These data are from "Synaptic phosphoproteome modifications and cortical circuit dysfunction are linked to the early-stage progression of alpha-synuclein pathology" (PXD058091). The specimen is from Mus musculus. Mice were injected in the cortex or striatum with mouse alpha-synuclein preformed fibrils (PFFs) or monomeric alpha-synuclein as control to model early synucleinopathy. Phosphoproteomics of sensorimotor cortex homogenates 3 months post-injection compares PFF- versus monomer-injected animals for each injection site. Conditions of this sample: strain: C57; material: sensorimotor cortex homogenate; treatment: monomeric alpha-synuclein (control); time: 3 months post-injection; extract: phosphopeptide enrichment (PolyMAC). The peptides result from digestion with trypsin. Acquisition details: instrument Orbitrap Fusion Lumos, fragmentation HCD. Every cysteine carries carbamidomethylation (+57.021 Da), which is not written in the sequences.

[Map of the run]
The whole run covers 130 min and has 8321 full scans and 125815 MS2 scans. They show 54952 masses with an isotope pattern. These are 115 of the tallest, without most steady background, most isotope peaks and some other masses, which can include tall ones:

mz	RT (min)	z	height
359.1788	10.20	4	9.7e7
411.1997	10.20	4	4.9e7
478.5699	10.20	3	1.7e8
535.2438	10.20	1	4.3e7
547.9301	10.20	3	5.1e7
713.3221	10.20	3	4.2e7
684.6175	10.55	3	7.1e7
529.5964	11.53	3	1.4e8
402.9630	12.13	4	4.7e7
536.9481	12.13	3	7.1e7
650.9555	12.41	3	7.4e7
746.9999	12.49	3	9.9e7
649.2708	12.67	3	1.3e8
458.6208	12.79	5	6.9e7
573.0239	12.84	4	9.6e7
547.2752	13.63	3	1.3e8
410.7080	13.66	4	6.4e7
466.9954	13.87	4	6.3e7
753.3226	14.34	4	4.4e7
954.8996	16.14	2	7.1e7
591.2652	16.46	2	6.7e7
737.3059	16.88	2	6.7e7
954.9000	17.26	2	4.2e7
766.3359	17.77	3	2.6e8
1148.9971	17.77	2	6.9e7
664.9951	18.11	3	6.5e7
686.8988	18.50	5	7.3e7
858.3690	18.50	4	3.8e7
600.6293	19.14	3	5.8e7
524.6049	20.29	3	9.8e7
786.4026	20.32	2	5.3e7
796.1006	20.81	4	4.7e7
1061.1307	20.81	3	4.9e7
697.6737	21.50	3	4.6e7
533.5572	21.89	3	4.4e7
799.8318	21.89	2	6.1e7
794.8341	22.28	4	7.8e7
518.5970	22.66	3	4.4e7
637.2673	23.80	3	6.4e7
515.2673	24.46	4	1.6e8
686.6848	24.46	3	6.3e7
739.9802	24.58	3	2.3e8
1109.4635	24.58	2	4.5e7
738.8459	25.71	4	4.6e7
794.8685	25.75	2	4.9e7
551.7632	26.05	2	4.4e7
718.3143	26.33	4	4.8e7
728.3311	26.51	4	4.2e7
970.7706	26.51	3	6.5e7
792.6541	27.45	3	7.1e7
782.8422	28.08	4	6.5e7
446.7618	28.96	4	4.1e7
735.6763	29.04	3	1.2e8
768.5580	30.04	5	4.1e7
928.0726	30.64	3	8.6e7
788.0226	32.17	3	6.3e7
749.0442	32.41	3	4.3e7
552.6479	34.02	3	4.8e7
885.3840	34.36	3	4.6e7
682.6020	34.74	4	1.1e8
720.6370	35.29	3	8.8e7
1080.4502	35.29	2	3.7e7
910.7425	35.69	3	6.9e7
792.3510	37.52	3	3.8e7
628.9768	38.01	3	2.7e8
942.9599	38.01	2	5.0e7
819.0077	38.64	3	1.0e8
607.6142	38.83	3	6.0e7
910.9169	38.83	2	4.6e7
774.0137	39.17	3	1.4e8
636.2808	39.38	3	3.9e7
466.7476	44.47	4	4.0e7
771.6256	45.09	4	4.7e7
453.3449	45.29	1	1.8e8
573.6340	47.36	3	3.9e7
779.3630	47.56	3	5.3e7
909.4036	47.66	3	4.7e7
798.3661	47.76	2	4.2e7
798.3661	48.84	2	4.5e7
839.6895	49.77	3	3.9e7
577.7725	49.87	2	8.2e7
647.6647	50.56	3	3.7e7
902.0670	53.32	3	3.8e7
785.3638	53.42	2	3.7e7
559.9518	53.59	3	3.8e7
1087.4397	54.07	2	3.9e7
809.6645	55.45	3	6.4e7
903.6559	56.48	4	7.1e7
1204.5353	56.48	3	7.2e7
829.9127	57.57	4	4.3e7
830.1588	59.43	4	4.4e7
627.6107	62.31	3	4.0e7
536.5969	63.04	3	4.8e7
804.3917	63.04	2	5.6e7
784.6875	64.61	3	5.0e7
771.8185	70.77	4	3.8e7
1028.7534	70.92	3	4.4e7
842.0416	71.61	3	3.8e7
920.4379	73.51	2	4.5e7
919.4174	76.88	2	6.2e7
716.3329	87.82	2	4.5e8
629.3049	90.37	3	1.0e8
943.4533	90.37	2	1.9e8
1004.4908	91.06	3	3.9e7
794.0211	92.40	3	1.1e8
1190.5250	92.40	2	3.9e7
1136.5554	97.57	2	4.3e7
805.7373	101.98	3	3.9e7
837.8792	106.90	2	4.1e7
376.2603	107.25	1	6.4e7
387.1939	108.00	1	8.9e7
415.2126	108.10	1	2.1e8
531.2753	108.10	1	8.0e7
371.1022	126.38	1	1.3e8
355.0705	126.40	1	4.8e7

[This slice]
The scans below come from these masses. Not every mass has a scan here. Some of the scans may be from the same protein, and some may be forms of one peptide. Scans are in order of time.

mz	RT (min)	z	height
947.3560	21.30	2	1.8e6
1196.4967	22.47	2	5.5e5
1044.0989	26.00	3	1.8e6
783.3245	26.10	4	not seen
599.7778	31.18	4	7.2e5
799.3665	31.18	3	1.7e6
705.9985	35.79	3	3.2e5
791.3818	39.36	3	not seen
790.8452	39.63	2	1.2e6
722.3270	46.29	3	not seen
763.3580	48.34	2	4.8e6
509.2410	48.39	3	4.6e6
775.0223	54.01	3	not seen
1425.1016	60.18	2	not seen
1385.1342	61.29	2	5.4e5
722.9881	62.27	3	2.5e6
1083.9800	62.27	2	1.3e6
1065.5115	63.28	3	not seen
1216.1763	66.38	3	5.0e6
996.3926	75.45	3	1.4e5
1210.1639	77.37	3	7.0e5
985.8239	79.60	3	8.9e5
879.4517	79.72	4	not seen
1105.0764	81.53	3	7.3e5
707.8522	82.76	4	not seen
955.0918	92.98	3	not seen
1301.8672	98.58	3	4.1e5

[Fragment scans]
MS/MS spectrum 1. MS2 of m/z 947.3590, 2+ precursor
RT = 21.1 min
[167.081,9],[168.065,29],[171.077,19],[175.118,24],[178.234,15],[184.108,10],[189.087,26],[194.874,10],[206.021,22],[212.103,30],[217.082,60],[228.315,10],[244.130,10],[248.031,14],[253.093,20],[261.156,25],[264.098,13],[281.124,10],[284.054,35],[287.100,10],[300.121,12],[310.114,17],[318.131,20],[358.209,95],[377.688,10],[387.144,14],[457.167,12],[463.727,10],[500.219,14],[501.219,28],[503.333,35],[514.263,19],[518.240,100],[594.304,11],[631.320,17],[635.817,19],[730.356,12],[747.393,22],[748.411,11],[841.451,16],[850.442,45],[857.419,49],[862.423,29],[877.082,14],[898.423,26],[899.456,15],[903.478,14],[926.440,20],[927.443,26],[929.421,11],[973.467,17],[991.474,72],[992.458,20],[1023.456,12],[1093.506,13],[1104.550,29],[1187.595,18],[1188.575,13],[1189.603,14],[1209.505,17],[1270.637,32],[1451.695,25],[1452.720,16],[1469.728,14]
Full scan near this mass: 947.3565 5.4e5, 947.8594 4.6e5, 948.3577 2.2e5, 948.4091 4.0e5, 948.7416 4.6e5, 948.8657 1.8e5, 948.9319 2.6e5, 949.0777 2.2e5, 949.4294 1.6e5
What each peak is: 189.087 a2+; 217.082 b2+; 244.130 y2-NH3+; 261.156 y2+; 300.121 b3-H2O+; 318.131 b3+; 358.209 y3+; 463.727 y8-H3PO4++; 500.219 int. PEIC; 518.240 y4+; 631.320 y5+; 857.419 y7+; 926.440 y8-H3PO4+
Top candidate: SETSS(+79.97)NPSS(+79.97)PEICPNK
Chance of being right: 0.50
Not ruled out: SETSSNPS(+79.97)S(+79.97)PEICPNK 0.30; SETS(+79.97)SNPSS(+79.97)PEICPNK 0.20
The peaks do not settle the modification site.

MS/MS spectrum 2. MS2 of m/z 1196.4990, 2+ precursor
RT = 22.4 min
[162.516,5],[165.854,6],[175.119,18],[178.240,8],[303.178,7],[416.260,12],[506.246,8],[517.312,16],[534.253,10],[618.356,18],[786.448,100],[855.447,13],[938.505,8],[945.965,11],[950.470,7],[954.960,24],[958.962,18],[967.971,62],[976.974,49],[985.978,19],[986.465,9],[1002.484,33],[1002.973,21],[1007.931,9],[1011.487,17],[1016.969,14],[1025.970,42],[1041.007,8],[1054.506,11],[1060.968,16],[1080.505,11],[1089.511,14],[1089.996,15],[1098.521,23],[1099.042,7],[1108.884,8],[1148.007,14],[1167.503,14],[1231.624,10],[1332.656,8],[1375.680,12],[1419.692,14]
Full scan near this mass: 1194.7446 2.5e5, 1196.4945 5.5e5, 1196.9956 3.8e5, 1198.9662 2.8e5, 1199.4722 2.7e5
What each peak is: 175.119 y1+; 303.178 y2+; 416.260 y3+; 517.312 y4+; 618.356 y5+; 786.448 y7+; 976.974 y21-H3PO4++; 1016.969 y21-H2O++; 1025.970 y21++; 1054.506 y9+; 1231.624 y12-H3PO4+; 1332.656 y13-H3PO4+; 1419.692 y14-H3PO4+
Top candidate: SSS(+79.97)PGAGGGHSTSTSTS(+79.97)PATTLQR
Chance of being right: 0.60
Not ruled out: S(+79.97)SSPGAGGGHSTSTSTS(+79.97)PATTLQR 0.05; SSS(+79.97)PGAGGGHSTSTS(+79.97)TSPATTLQR 0.05
The peaks do not settle the modification site.

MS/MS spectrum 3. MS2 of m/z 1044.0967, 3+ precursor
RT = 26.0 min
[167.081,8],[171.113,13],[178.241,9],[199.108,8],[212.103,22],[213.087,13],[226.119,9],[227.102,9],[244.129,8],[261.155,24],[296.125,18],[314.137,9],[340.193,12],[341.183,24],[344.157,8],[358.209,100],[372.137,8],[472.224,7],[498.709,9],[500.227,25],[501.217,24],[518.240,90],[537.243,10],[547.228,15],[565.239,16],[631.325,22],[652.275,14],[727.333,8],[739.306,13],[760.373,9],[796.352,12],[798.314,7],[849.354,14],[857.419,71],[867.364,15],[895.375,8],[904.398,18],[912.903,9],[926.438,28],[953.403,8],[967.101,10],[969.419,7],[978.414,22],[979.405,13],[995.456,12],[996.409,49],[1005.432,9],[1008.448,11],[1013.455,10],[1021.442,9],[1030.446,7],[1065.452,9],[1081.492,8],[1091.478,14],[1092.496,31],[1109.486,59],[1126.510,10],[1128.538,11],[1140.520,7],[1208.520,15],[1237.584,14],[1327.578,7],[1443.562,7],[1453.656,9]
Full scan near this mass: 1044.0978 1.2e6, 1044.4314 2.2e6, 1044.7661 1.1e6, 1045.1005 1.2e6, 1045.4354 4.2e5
What each peak is: 171.113 a2+; 199.108 b2+; 212.103 int. NP; 213.087 int. PD; 227.102 int. PE; 244.129 y2-NH3+; 261.155 y2+; 296.125 b3-H2O+; 314.137 b3+; 341.183 y3-NH3+; 358.209 y3+; 372.137 int. CPN; 498.709 b10++; 500.227 y4-H2O+; 501.217 y4-NH3+; 518.240 y4+; 537.243 a6+; 547.228 b6-H2O+; 565.239 b6+; 631.325 y5+; 652.275 b7+; 727.333 b14++; 739.306 b8+; 760.373 y6+; 849.354 b9-H2O+; 857.419 y7+; 867.364 b9+; 912.903 b18-H3PO4++; 926.438 y8-H3PO4+; 996.409 b10+; 1081.492 a11+; 1091.478 b11-H2O+; 1109.486 b11+; 1208.520 y10+; 1237.584 b12+; 1453.656 b14+
Top candidate: TPDGGHSSQEIKSETSS(+79.97)NPSS(+79.97)PEICPNK
Chance of being right: 0.55
Not ruled out: TPDGGHSSQEIKSETS(+79.97)SNPSS(+79.97)PEICPNK 0.25; TPDGGHSSQEIKSET(+79.97)SSNPSS(+79.97)PEICPNK 0.10
The peaks do not settle the modification site.

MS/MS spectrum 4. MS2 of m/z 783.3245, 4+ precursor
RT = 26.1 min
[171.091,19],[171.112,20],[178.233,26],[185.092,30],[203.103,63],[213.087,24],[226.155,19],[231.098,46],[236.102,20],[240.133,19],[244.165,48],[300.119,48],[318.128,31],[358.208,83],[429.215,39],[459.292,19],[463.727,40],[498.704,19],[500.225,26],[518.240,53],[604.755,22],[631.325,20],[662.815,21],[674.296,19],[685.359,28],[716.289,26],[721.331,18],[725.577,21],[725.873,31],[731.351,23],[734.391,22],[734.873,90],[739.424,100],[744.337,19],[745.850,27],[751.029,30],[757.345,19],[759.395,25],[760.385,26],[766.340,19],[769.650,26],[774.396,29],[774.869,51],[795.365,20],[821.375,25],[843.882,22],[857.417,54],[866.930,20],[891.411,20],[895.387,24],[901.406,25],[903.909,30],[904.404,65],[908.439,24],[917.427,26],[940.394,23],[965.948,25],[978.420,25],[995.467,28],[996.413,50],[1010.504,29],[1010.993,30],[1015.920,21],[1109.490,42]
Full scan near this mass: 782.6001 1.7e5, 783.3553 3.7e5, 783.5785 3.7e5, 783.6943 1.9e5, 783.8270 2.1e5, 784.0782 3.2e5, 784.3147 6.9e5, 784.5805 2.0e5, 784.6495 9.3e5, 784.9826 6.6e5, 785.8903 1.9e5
What each peak is: 171.091 y3-NH3++; 171.112 a2+; 300.119 int. SET-H2O; 318.128 int. SET; 358.208 y3+; 429.215 y7++; 463.727 y8-H3PO4++; 498.704 b10++; 518.240 y4+; 604.755 y10++; 631.325 y5+; 662.815 b13++; 821.375 b16++; 857.417 y7+; 996.413 b10+; 1109.490 b11+
Top candidate: TPDGGHSSQEIKSETSS(+79.97)NPSS(+79.97)PEICPNK
Chance of being right: 0.60
Not ruled out: TPDGGHSSQEIKSETS(+79.97)SNPSS(+79.97)PEICPNK 0.10; TPDGGHSSQEIKSETSSNPS(+79.97)S(+79.97)PEICPNK 0.05; TPDGGHSSQEIKSETSS(+79.97)NPS(+79.97)SPEICPNK 0.05
The peaks do not settle the modification site.

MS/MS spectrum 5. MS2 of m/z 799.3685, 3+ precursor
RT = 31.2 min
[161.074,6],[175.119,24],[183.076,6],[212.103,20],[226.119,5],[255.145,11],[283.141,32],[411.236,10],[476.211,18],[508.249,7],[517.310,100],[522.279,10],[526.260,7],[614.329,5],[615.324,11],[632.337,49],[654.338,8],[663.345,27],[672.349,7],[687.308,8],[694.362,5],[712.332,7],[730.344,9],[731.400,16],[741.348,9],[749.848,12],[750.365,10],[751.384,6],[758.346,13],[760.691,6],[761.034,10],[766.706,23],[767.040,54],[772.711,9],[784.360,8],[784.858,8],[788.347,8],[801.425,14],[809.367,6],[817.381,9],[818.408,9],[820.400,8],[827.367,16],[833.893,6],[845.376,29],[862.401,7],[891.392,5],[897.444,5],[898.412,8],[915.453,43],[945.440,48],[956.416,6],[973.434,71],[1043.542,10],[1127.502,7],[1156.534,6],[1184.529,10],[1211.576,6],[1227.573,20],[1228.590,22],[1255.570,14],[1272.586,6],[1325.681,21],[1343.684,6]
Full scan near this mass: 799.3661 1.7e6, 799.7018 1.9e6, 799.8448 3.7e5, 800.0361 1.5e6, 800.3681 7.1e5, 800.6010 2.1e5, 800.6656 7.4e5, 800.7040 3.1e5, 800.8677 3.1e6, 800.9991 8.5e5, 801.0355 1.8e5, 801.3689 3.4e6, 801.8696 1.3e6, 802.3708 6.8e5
What each peak is: 161.074 a2+; 175.119 y1+; 212.103 int. PN; 226.119 int. QP; 283.141 int. PNA; 411.236 int. PGGAK; 476.211 b4+; 517.310 y5+; 522.279 y10-H3PO4++; 526.260 int. PGGAKD; 614.329 y6-H2O+; 632.337 y6+; 663.345 y14-H3PO4++; 687.308 b6+; 712.332 y14++; 730.344 a7+; 731.400 y7+; 749.848 b15++; 758.346 b7+; 766.706 precursor-H3PO4+++; 767.040 precursor-H3PO4+++ iso1; 784.360 b16-H3PO4++; 784.858 b16-H3PO4++ iso1; 817.381 a8+; 827.367 b8-H2O+; 833.893 b17-H3PO4++; 845.376 b8+; 898.412 y8+; 915.453 y9-H3PO4+; 945.440 a9+; 956.416 b9-NH3+; 973.434 b9+; 1043.542 y10-H3PO4+; 1127.502 b11+; 1156.534 a12+; 1184.529 b12+; 1227.573 a13+; 1255.570 b13+; 1325.681 y14-H3PO4+
Top candidate: GMMRPNASQPGGAKDS(+79.97)VN(+0.98)GTLAR
Chance of being right: 0.90
Not ruled out: n/a

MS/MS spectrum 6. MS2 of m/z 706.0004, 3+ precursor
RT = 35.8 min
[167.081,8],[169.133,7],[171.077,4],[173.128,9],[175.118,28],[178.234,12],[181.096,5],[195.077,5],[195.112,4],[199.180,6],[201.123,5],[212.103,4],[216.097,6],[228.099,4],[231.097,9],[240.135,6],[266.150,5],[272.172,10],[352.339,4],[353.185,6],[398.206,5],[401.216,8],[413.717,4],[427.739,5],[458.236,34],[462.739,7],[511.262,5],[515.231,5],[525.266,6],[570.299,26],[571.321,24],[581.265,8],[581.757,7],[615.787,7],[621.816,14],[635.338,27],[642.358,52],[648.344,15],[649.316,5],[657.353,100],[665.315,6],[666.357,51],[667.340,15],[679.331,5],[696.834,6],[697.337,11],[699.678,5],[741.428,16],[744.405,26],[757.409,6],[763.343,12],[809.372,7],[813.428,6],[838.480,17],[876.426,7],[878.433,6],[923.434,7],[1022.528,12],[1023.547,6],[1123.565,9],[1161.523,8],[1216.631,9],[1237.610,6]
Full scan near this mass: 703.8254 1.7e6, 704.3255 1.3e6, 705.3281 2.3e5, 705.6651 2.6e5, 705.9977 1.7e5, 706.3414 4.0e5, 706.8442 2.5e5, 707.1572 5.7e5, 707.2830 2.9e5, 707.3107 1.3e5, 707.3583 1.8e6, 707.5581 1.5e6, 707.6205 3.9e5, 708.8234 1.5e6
What each peak is: 175.118 y1+; 231.097 a2+; 401.216 y3+; 458.236 y4+; 571.321 y5+; 642.358 y6+; 741.428 y7+; 763.343 b6-H2O+; 838.480 y8+; 876.426 b7-H2O+; 1022.528 y10-H3PO4+; 1123.565 y11-H3PO4+
Top candidate: EEKQEHLTDS(+79.97)PVALGPER picked at isotope +1
Chance of being right: 0.95
Not ruled out: n/a

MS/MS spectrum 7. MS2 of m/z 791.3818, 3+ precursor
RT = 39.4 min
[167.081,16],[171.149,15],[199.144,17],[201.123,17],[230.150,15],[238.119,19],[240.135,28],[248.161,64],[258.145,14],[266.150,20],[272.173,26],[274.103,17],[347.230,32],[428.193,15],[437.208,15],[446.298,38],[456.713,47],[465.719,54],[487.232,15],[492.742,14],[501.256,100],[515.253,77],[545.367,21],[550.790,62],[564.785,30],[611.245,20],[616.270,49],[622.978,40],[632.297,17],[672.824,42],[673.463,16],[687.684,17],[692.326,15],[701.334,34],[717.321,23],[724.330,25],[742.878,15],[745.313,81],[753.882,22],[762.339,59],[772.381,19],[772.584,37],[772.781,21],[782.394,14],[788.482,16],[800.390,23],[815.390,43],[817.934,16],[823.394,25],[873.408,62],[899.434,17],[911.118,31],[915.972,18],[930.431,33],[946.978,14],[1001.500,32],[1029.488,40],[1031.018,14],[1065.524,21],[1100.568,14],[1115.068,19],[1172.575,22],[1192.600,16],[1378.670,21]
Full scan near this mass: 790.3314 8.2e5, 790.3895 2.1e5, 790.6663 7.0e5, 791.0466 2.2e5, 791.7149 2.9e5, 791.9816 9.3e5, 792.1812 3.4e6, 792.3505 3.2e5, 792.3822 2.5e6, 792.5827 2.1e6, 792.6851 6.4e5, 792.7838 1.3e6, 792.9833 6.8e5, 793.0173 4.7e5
What each peak is: no assignments
Top candidate: unknown

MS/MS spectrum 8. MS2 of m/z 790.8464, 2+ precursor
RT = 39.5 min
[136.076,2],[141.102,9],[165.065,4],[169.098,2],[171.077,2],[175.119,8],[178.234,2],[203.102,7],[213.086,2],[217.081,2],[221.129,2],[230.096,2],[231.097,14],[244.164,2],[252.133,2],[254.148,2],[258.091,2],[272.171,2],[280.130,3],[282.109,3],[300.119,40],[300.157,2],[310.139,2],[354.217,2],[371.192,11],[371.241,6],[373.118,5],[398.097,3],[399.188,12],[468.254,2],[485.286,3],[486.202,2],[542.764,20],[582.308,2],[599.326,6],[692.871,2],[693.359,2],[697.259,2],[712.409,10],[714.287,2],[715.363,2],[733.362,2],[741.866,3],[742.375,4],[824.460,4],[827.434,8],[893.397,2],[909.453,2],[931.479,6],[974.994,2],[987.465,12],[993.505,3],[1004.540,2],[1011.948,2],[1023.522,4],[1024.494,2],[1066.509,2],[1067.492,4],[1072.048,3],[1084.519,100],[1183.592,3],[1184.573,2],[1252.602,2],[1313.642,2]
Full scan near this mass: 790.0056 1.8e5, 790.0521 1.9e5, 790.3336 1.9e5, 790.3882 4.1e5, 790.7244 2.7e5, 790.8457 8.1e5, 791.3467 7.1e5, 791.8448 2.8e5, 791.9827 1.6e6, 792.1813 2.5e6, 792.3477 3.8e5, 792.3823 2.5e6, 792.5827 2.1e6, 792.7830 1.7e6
What each peak is: 175.119 y1+; 203.102 a2+; 213.086 b2-H2O+; 230.096 int. PC-CO; 231.097 b2+; 258.091 int. PC; 300.119 b3-H3PO4+; 354.217 y3-NH3+; 371.241 y3+; 373.118 int. PCD; 398.097 b3+; 399.188 b4-H3PO4+; 468.254 y4-NH3+; 485.286 y4+; 486.202 int. PCDI; 542.764 y9++; 599.326 y5+; 712.409 y6+; 714.287 int. PCDINN; 827.434 y7+; 987.465 y8+; 1066.509 y9-H2O+; 1067.492 y9-NH3+; 1084.519 y9+; 1183.592 y10+; 1252.602 y11-H3PO4+
Top candidate: TES(+79.97)VPCDINNPVR
Chance of being right: 0.99
Not ruled out: n/a

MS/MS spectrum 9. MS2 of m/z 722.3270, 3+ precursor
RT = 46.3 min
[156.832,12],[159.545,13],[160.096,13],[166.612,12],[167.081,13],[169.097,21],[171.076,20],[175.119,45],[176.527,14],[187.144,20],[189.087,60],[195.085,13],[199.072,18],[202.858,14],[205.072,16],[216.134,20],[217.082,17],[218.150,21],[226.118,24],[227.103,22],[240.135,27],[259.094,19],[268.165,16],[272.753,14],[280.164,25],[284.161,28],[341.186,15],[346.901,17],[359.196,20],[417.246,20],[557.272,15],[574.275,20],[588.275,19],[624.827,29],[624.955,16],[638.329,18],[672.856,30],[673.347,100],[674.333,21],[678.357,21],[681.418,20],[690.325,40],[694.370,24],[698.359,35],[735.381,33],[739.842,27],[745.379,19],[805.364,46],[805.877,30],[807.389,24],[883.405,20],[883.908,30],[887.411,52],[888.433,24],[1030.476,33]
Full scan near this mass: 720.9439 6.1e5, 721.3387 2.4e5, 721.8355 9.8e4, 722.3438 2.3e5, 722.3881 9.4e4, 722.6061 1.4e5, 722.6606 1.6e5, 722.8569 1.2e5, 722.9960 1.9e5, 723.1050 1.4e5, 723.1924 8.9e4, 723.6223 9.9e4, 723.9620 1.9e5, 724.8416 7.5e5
What each peak is: no assignments
Top candidate: unidentified

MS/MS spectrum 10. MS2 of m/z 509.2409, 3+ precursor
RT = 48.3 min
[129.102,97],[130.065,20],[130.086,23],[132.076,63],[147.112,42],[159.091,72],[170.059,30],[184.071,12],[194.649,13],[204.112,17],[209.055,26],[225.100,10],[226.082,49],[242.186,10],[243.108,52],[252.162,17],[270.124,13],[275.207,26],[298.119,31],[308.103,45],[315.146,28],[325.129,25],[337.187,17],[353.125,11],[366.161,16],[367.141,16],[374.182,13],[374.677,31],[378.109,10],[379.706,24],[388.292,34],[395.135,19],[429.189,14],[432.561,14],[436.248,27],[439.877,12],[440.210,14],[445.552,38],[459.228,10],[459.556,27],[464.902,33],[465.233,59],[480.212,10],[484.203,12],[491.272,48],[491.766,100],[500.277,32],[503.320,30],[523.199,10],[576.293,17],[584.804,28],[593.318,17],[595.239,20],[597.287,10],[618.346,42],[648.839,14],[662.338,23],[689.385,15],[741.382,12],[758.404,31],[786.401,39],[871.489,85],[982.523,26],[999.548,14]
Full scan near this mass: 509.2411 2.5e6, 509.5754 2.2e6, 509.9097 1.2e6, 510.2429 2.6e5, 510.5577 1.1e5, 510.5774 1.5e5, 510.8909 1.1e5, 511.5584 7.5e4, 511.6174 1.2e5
What each peak is: 129.102 y1-H2O+; 130.086 y1-NH3+; 147.112 y1+; 159.091 W immonium; 194.649 y3++; 225.100 b2-H2O+; 226.082 b2-NH3+; 243.108 b2+; 252.162 y4++; 275.207 y2+; 379.706 y7-H3PO4++; 388.292 y3+; 429.189 b3+; 436.248 y8-H3PO4++; 500.277 y9-H3PO4++; 503.320 y4+; 593.318 y10-H3PO4++; 618.346 y5+; 689.385 y6+; 758.404 y7-H3PO4+; 871.489 y8-H3PO4+; 999.548 y9-H3PO4+
Top candidate: NQWQLS(+79.97)ADDLKK
Chance of being right: 0.99
Not ruled out: n/a

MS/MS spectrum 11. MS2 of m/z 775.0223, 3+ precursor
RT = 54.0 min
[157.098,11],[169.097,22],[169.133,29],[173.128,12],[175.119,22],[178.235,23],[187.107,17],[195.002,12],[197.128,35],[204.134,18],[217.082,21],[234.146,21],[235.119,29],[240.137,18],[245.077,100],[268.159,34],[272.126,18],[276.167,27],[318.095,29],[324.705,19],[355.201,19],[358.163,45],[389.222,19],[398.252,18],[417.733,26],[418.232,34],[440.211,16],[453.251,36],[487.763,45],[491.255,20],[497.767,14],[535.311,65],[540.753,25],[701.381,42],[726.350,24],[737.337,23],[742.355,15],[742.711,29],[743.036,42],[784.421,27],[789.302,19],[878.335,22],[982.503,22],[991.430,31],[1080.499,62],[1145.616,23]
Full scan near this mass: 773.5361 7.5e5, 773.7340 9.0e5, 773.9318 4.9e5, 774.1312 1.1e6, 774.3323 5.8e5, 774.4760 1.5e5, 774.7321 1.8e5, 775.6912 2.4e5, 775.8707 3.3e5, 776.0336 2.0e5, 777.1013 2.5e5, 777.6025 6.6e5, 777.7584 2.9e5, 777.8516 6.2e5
What each peak is: 234.146 y2+; 268.159 b4++; 324.705 b5++; 389.222 b6++; 398.252 b3+; 417.733 b7++; 453.251 b8++; 487.763 b9-H2O++; 535.311 b4+; 742.355 precursor-H3PO4+++; 878.335 y8-H3PO4+; 991.430 y9-H3PO4+
Top candidate: RQLHIEGASLELS(+79.97)DDDTESK
Chance of being right: 0.40
Not ruled out: RQLHIEGASLELSDDDT(+79.97)ESK 0.30; RQLHIEGAS(+79.97)LELSDDDTESK 0.15
The peaks do not settle the modification site.

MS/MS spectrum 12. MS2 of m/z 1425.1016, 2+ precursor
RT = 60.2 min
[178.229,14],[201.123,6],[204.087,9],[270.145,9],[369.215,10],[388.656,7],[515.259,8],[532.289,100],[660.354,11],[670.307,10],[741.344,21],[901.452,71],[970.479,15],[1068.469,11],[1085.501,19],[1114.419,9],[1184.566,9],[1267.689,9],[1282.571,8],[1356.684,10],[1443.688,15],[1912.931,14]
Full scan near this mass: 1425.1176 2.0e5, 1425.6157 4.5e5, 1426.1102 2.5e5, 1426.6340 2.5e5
What each peak is: 201.123 b2+; 270.145 b3-H3PO4+; 369.215 b4-H3PO4+; 515.259 y4-NH3+; 532.289 y4+; 660.354 y5+; 670.307 b7-H3PO4+; 741.344 b8-H3PO4+; 901.452 y8+; 970.479 y9-H3PO4+; 1068.469 y9+; 1085.501 y10-H3PO4+; 1184.566 y11-H3PO4+; 1282.571 y11+; 1356.684 y13-H3PO4+; 1443.688 y14-H3PO4+; 1912.931 y19-H3PO4+
Top candidate: TVS(+79.97)VEGDAPGSDLSTAVDS(+79.97)PGSQPPYR
Chance of being right: 0.75
Not ruled out: T(+79.97)VSVEGDAPGSDLSTAVDS(+79.97)PGSQPPYR 0.10
The peaks do not settle the modification site.

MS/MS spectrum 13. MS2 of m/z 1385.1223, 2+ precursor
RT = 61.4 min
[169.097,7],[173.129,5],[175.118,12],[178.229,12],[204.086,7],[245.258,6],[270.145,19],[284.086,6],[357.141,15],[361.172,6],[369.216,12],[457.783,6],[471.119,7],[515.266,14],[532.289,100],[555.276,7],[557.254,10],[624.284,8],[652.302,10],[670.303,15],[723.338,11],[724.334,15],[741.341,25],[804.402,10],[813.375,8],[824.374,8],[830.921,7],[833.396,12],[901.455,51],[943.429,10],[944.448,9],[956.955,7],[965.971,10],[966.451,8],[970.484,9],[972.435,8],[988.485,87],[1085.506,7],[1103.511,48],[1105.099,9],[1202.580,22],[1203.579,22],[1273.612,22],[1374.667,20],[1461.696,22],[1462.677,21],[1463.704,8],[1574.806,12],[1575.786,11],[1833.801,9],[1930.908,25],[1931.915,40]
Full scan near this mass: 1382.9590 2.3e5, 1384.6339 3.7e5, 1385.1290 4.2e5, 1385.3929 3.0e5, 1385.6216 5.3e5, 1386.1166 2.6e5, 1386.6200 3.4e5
What each peak is: 169.097 int. AP; 173.129 a2+; 175.118 y1+; 270.145 b3-H3PO4+; 357.141 int. PGSD; 369.216 b4-H3PO4+; 515.266 y4-NH3+; 532.289 y4+; 555.276 b6-H3PO4+; 557.254 int. PGSDLS; 670.303 b7-H3PO4+; 741.341 b8-H3PO4+; 804.402 y7+; 901.455 y8+; 956.955 y19-H2O++; 965.971 y19++; 970.484 y9-H2O+; 988.485 y9+; 1085.506 y10-H2O+; 1103.511 y10+; 1202.580 y11+; 1203.579 y11+ iso1; 1273.612 y12+; 1374.667 y13+; 1461.696 y14+; 1930.908 y19+; 1931.915 y19+ iso1
Top candidate: TVS(+79.97)VEGDAPGSDLSTAVDSPGSQPPYR
Chance of being right: 0.75
Not ruled out: T(+79.97)VSVEGDAPGSDLSTAVDSPGSQPPYR 0.20
The peaks do not settle the modification site.

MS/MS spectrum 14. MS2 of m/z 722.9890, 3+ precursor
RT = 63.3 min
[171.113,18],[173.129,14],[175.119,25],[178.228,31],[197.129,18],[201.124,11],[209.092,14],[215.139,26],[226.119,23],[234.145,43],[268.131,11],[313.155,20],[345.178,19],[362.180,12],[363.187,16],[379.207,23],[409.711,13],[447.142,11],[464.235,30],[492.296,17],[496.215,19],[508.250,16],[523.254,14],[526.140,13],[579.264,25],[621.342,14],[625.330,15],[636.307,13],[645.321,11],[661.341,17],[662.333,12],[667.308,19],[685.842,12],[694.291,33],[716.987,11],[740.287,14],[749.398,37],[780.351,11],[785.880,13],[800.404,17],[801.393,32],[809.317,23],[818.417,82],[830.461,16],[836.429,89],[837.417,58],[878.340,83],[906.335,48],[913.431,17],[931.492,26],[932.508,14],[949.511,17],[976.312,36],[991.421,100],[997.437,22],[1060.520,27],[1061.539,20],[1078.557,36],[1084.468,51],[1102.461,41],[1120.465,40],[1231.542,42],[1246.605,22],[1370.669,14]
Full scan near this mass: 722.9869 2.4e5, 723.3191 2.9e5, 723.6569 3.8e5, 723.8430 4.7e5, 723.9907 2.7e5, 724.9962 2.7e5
What each peak is: 173.129 int. SL-CO; 201.124 int. SL; 234.145 y2+; 345.178 y3-H2O+; 362.180 b3-NH3+; 363.187 y3+; 379.207 b3+; 409.711 b8-H2O++; 464.235 y4+; 492.296 b4+; 496.215 y9-H3PO4++; 579.264 y5+; 621.342 b5+; 661.341 b6-NH3+; 694.291 y6+; 716.987 precursor-H2O+++; 749.398 b7+; 809.317 y7+; 818.417 b8-H2O+; 836.429 b8+; 878.340 y8-H3PO4+; 931.492 b9-H2O+; 949.511 b9+; 976.312 y8+; 991.421 y9-H3PO4+; 1061.539 b10-NH3+; 1078.557 b10+; 1120.465 y10-H3PO4+
Top candidate: QLHIEGASLELS(+79.97)DDDTESK
Chance of being right: 0.99
Not ruled out: n/a

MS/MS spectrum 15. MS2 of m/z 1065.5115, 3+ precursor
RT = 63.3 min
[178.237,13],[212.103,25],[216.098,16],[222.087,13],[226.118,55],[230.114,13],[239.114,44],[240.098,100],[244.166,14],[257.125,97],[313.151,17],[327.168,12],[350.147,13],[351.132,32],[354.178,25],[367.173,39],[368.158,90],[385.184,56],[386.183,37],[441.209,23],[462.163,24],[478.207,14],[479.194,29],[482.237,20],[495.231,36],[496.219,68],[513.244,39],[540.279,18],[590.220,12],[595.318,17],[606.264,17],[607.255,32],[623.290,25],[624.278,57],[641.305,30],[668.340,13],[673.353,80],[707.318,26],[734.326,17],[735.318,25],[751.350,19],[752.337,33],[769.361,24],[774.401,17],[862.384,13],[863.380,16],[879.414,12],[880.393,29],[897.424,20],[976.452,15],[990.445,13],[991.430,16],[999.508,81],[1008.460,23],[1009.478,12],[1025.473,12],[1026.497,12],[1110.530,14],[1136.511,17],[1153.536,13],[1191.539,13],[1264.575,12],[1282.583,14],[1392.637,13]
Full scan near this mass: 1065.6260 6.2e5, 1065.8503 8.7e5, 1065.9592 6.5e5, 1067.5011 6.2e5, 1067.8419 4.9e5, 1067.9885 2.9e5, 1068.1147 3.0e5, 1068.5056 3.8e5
What each peak is: no assignments
Top candidate: not identified

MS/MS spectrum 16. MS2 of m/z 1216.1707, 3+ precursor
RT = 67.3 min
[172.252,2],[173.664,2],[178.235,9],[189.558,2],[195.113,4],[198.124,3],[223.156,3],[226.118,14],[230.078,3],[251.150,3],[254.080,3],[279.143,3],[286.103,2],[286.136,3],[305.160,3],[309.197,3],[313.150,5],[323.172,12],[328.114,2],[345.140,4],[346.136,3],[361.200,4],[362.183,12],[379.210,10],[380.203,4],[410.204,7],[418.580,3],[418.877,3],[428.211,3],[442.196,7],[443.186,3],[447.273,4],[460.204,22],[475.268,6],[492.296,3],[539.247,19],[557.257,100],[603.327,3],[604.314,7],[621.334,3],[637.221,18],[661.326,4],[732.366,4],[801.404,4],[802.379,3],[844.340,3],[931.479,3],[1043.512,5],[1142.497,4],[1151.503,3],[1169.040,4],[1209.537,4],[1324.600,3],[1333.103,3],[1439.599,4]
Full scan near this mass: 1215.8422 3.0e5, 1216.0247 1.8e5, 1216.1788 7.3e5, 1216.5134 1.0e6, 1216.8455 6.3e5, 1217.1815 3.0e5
What each peak is: 195.113 int. PP; 198.124 int. QP-CO; 223.156 int. LH-CO; 226.118 int. QP; 230.078 int. ND; 251.150 int. LH; 313.150 int. PQS; 323.172 int. QPP; 345.140 y3-H2O+; 361.200 b3-H2O+; 362.183 b3-NH3+; 379.210 b3+; 410.204 int. PPQS; 442.196 y4-H2O+; 460.204 y4+; 475.268 b4-NH3+; 492.296 b4+; 539.247 y5-H2O+; 557.257 y5+; 603.327 b5-H2O+; 604.314 b5-NH3+; 621.334 b5+; 661.326 b6-NH3+; 732.366 b7-NH3+
Top candidate: QLHIEGAS(+79.97)LELSDDDTESKTS(+79.97)DVNDTQPPQSE picked at isotope +1
Chance of being right: 0.10
Not ruled out: QLHIEGAS(+79.97)LELSDDDTES(+79.97)KTSDVNDTQPPQSE picked at isotope +1 0.10; QLHIEGAS(+79.97)LELS(+79.97)DDDTESKTSDVNDTQPPQSE picked at isotope +1 0.05; QLHIEGAS(+79.97)LELSDDDTESKT(+79.97)SDVNDTQPPQSE picked at isotope +1 0.05
The peaks do not settle the modification site.

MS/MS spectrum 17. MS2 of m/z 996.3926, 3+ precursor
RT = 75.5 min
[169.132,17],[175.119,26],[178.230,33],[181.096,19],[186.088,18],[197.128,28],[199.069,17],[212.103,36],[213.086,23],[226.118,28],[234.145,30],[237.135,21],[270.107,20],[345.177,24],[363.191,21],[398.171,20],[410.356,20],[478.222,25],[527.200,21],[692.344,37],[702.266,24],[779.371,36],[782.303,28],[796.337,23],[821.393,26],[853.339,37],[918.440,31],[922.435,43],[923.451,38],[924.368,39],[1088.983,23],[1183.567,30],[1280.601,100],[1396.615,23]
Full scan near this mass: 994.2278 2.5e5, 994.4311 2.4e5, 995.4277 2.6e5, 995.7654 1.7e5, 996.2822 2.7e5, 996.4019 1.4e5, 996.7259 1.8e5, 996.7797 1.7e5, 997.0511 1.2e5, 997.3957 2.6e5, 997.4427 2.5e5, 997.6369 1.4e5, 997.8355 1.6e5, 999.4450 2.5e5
What each peak is: 234.145 y2+; 345.177 y3-H2O+; 363.191 y3+; 398.171 b5-H3PO4+; 478.222 y4+; 527.200 b6-H3PO4+; 692.344 y6+; 821.393 y7+; 922.435 y8+; 1183.567 y10+; 1280.601 y11+
Top candidate: GAES(+79.97)AES(+79.97)ADAAIMNNDPNFTETIDESK
Chance of being right: 0.90
Not ruled out: n/a

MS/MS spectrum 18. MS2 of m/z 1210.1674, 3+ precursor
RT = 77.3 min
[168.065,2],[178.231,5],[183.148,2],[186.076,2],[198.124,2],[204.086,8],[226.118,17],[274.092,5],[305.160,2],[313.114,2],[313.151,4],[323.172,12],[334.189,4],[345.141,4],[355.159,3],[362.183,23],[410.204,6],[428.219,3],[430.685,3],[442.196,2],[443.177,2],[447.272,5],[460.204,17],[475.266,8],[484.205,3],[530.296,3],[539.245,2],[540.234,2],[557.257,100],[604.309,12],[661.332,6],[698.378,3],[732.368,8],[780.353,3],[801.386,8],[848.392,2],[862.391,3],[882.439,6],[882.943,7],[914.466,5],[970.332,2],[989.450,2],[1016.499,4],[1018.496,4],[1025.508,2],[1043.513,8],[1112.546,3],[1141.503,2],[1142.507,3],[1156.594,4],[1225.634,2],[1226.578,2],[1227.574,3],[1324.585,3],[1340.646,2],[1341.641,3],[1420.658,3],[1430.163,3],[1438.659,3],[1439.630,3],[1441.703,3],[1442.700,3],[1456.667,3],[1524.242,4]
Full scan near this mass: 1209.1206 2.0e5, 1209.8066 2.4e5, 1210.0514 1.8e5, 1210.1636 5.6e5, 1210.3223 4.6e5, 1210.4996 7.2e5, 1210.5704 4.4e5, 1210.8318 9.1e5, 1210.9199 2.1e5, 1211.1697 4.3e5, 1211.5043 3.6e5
What each peak is: 198.124 int. QP-CO; 226.118 int. QP; 313.151 int. PQS; 323.172 int. QPP; 334.189 a3+; 345.141 y3-H2O+; 362.183 b3+; 410.204 int. PPQS; 442.196 y4-H2O+; 443.177 y4-NH3+; 447.272 a4+; 460.204 y4+; 475.266 b4+; 539.245 y5-H2O+; 540.234 y5-NH3+; 557.257 y5+; 604.309 b5+; 661.332 b6+; 732.368 b7+; 801.386 b8-H3PO4+; 914.466 b9-H3PO4+; 1043.513 b10-H3PO4+; 1141.503 b10+; 1156.594 b11-H3PO4+; 1324.585 b12-NH3+
Top candidate: (-17.03)-QLHIEGAS(+79.97)LELSDDDTESKTS(+79.97)DVNDTQPPQSE
Chance of being right: 0.25
Not ruled out: (-17.03)-QLHIEGAS(+79.97)LELSDDDTES(+79.97)KTSDVNDTQPPQSE 0.20; (-17.03)-QLHIEGAS(+79.97)LELSDDDTESKT(+79.97)SDVNDTQPPQSE 0.15; (-17.03)-QLHIEGAS(+79.97)LELS(+79.97)DDDTESKTSDVNDTQPPQSE 0.15
The peaks do not settle the modification site.

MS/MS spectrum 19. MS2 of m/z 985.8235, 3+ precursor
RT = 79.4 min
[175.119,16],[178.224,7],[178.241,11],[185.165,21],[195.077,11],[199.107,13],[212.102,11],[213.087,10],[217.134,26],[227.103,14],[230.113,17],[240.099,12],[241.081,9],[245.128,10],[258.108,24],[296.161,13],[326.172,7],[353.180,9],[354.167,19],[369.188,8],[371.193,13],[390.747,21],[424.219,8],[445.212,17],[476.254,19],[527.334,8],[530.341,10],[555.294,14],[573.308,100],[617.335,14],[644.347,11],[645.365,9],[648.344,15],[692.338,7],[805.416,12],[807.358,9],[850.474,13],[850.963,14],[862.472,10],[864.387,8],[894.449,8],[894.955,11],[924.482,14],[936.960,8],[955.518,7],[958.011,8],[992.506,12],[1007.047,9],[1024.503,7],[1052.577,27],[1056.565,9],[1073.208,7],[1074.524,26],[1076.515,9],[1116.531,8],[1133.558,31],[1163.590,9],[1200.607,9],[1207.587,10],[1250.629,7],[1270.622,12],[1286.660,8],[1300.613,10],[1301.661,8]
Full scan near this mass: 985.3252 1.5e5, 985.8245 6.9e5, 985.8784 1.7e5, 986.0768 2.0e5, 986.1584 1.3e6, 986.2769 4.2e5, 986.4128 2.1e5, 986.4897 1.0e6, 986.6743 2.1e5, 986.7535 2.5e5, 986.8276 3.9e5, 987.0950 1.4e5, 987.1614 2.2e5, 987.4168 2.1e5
What each peak is: 230.113 a2+; 240.099 b2-H2O+; 241.081 b2-NH3+; 258.108 b2+; 296.161 int. PPT; 326.172 int. LPD; 353.180 b3-H2O+; 354.167 b3-NH3+; 369.188 int. PDR; 371.193 b3+; 424.219 b4-H2O+; 476.254 y4+; 555.294 y5-H2O+; 573.308 y5+; 644.347 y6+; 850.474 y16-H3PO4++; 955.518 y9+; 1007.047 y19-H3PO4++; 1052.577 y10+; 1200.607 y22++
Top candidate: QELANSSDVTLPDRPLS(+79.97)PPLTAPPTMK
Chance of being right: 0.85
Not ruled out: n/a

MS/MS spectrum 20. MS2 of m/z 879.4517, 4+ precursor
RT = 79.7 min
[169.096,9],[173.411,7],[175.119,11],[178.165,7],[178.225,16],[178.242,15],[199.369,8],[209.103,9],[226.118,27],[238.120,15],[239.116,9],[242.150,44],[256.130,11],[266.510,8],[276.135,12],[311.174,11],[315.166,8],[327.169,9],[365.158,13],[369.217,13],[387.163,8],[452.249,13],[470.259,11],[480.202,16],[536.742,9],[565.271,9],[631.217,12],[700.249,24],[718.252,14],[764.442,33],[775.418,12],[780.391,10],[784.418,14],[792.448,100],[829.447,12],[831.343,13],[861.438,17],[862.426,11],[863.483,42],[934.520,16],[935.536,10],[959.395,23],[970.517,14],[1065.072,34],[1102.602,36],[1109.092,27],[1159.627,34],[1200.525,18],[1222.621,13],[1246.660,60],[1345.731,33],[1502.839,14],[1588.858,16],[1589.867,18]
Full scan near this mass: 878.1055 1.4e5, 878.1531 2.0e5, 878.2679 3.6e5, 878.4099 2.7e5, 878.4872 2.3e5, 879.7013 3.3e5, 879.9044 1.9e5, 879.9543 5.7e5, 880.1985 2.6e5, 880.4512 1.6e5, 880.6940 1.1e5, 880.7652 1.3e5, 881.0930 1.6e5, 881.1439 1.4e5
What each peak is: 169.096 int. PA; 175.119 y1+; 209.103 b2+; 226.118 int. GPA; 238.120 int. PAS-H2O; 242.150 int. LQ; 256.130 int. PAS; 315.166 int. GAVS; 365.158 b4-H3PO4+; 470.259 int. PGTLT; 480.202 b9++; 536.742 b10++; 631.217 b6+; 700.249 b7-H2O+; 718.252 b7+; 775.418 y7-NH3+; 792.448 y7+; 831.343 b8+; 863.483 y8+; 934.520 y9+; 959.395 b9+; 1065.072 y23++; 1102.602 y11+; 1159.627 y12+; 1200.525 b12+; 1246.660 y13+; 1345.731 y14+; 1588.858 y17+; 1589.867 y17+ iso1
Top candidate: AHSS(+79.97)PASLQLGAVSPGTLTASGVVSGPAAAPAAQHLR
Chance of being right: 0.75
Not ruled out: AHS(+79.97)SPASLQLGAVSPGTLTASGVVSGPAAAPAAQHLR 0.25
The peaks do not settle the modification site.

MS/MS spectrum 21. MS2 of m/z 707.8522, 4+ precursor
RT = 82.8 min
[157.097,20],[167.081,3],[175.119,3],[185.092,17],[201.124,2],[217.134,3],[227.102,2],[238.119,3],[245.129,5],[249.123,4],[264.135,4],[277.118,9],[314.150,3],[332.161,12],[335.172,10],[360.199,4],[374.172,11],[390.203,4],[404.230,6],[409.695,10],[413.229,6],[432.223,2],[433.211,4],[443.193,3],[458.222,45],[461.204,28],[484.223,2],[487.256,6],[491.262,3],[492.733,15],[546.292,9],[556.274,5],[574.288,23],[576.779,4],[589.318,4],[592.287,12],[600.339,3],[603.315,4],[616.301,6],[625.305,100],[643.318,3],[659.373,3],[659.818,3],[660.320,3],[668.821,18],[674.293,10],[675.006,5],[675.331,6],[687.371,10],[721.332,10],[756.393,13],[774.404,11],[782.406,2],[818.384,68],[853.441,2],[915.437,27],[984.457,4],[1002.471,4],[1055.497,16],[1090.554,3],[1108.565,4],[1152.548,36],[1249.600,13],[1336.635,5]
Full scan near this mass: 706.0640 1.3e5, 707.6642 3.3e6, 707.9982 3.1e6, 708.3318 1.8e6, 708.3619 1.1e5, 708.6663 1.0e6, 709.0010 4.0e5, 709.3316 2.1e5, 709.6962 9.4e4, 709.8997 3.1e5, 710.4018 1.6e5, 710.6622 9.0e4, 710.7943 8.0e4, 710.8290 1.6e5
What each peak is: no assignments
Top candidate: none found

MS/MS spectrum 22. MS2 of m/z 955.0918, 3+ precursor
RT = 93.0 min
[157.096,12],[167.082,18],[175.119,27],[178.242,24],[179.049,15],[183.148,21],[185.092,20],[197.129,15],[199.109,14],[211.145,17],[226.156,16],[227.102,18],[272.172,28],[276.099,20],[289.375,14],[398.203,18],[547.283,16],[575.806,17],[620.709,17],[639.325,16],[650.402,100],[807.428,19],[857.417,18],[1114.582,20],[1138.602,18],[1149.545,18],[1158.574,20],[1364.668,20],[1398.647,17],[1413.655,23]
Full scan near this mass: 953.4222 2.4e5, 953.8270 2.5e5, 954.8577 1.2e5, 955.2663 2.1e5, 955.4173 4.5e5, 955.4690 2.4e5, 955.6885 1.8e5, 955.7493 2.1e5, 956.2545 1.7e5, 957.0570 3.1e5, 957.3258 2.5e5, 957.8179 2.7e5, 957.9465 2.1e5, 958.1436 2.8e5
What each peak is: no assignments
Top candidate: not identified

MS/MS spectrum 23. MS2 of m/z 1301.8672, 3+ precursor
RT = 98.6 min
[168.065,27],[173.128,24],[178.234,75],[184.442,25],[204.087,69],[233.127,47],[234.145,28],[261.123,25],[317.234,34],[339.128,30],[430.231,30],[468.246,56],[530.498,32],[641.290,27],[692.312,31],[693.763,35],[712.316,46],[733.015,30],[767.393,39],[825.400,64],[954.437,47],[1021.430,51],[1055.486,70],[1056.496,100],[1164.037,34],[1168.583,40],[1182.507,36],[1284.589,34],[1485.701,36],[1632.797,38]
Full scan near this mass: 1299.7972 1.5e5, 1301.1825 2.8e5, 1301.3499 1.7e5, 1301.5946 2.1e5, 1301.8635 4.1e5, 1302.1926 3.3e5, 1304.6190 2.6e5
What each peak is: 234.145 y2+; 468.246 y4+; 712.316 y6+; 825.400 y7+; 954.437 y8+; 1055.486 y9+; 1056.496 y9+ iso1; 1168.583 y10+
Top candidate: GLPYGGS(+79.97)CGGGIDGGGSSVTTSGEFS(+79.97)NDITELEDSFSK picked at isotope +2
Chance of being right: 0.10
Not ruled out: GLPYGGSCGGGIDGGGSS(+79.97)VTTSGEFS(+79.97)NDITELEDSFSK picked at isotope +2 0.10; GLPYGGSCGGGIDGGGS(+79.97)SVTTSGEFS(+79.97)NDITELEDSFSK picked at isotope +2 0.10; GLPYGGSCGGGIDGGGSSVTTS(+79.97)GEFS(+79.97)NDITELEDSFSK picked at isotope +2 0.05
The peaks do not settle the modification site.

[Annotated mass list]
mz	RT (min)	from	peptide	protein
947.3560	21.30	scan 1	SETSS(+79.97)NPSS(+79.97)PEICPNK (site uncertain)	Rap1gap2
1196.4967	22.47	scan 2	SSS(+79.97)PGAGGGHSTSTSTS(+79.97)PATTLQR (uncertain)	Iqsec2, if the peptide is right
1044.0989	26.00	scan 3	TPDGGHSSQEIKSETSS(+79.97)NPSS(+79.97)PEICPNK (site uncertain)	Rap1gap2
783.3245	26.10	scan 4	TPDGGHSSQEIKSETSS(+79.97)NPSS(+79.97)PEICPNK (uncertain)	Rap1gap2, if the peptide is right
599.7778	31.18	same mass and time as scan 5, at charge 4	GMMRPNASQPGGAKDS(+79.97)VN(+0.98)GTLAR	Iqsec2
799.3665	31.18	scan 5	GMMRPNASQPGGAKDS(+79.97)VN(+0.98)GTLAR	Iqsec2
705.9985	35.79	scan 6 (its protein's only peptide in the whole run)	EEKQEHLTDS(+79.97)PVALGPER picked at isotope +1	Dennd5b (rests on one peptide)
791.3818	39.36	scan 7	not assigned	-
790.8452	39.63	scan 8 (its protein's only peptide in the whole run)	TES(+79.97)VPCDINNPVR	Ksr2 (rests on one peptide)
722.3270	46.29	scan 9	not assigned	-
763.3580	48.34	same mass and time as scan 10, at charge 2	NQWQLS(+79.97)ADDLKK	Cnp
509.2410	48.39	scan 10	NQWQLS(+79.97)ADDLKK	Cnp
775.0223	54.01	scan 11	RQLHIEGASLELS(+79.97)DDDTESK (site uncertain)	Myh10
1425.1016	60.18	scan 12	TVS(+79.97)VEGDAPGSDLSTAVDS(+79.97)PGSQPPYR (site uncertain)	a variant or close relative of Iqsec2
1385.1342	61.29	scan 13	TVS(+79.97)VEGDAPGSDLSTAVDSPGSQPPYR (site uncertain)	a variant or close relative of Iqsec2
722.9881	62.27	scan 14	QLHIEGASLELS(+79.97)DDDTESK	Myh10
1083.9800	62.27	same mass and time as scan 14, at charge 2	QLHIEGASLELS(+79.97)DDDTESK	Myh10
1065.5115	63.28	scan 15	not assigned	-
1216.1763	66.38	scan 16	QLHIEGAS(+79.97)LELSDDDTESKTS(+79.97)DVNDTQPPQSE picked at isotope +1 (only a guess)	Myh10, if the peptide is right
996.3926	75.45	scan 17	GAES(+79.97)AES(+79.97)ADAAIMNNDPNFTETIDESK	Cntnap2
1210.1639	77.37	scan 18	(-17.03)-QLHIEGAS(+79.97)LELSDDDTESKTS(+79.97)DVNDTQPPQSE (only a guess)	Myh10, if the peptide is right
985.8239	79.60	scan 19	QELANSSDVTLPDRPLS(+79.97)PPLTAPPTMK	Rap1gap2
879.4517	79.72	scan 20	AHSS(+79.97)PASLQLGAVSPGTLTASGVVSGPAAAPAAQHLR (site uncertain)	Yap1
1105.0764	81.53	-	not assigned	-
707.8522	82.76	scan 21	not assigned	-
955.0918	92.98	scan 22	not assigned	-
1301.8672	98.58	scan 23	GLPYGGS(+79.97)CGGGIDGGGSSVTTSGEFS(+79.97)NDITELEDSFSK picked at isotope +2 (only a guess)	Iqsec2, if the peptide is right

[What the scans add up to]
- Scans 1, 3 and 19: 3 peptides of Rap1 GTPase-activating protein 2 (Rap1gap2, Q5SVL6). These scans cover residues 10-36 and 574-601 of its 712 residues. Scan 4 may belong here too.
- Scans 5, 12 and 13: 2 peptides of IQ motif and SEC7 domain-containing protein 2 (Iqsec2, Q5DU25) or of its close relatives. Scans 2 and 23 may belong here too.
- Scans 11 and 14: 2 peptides of Myosin-10 (Myh10, Q5SV64). These scans cover residues 1975-1994 of its 2007 residues. Scans 16 and 18 may belong here too.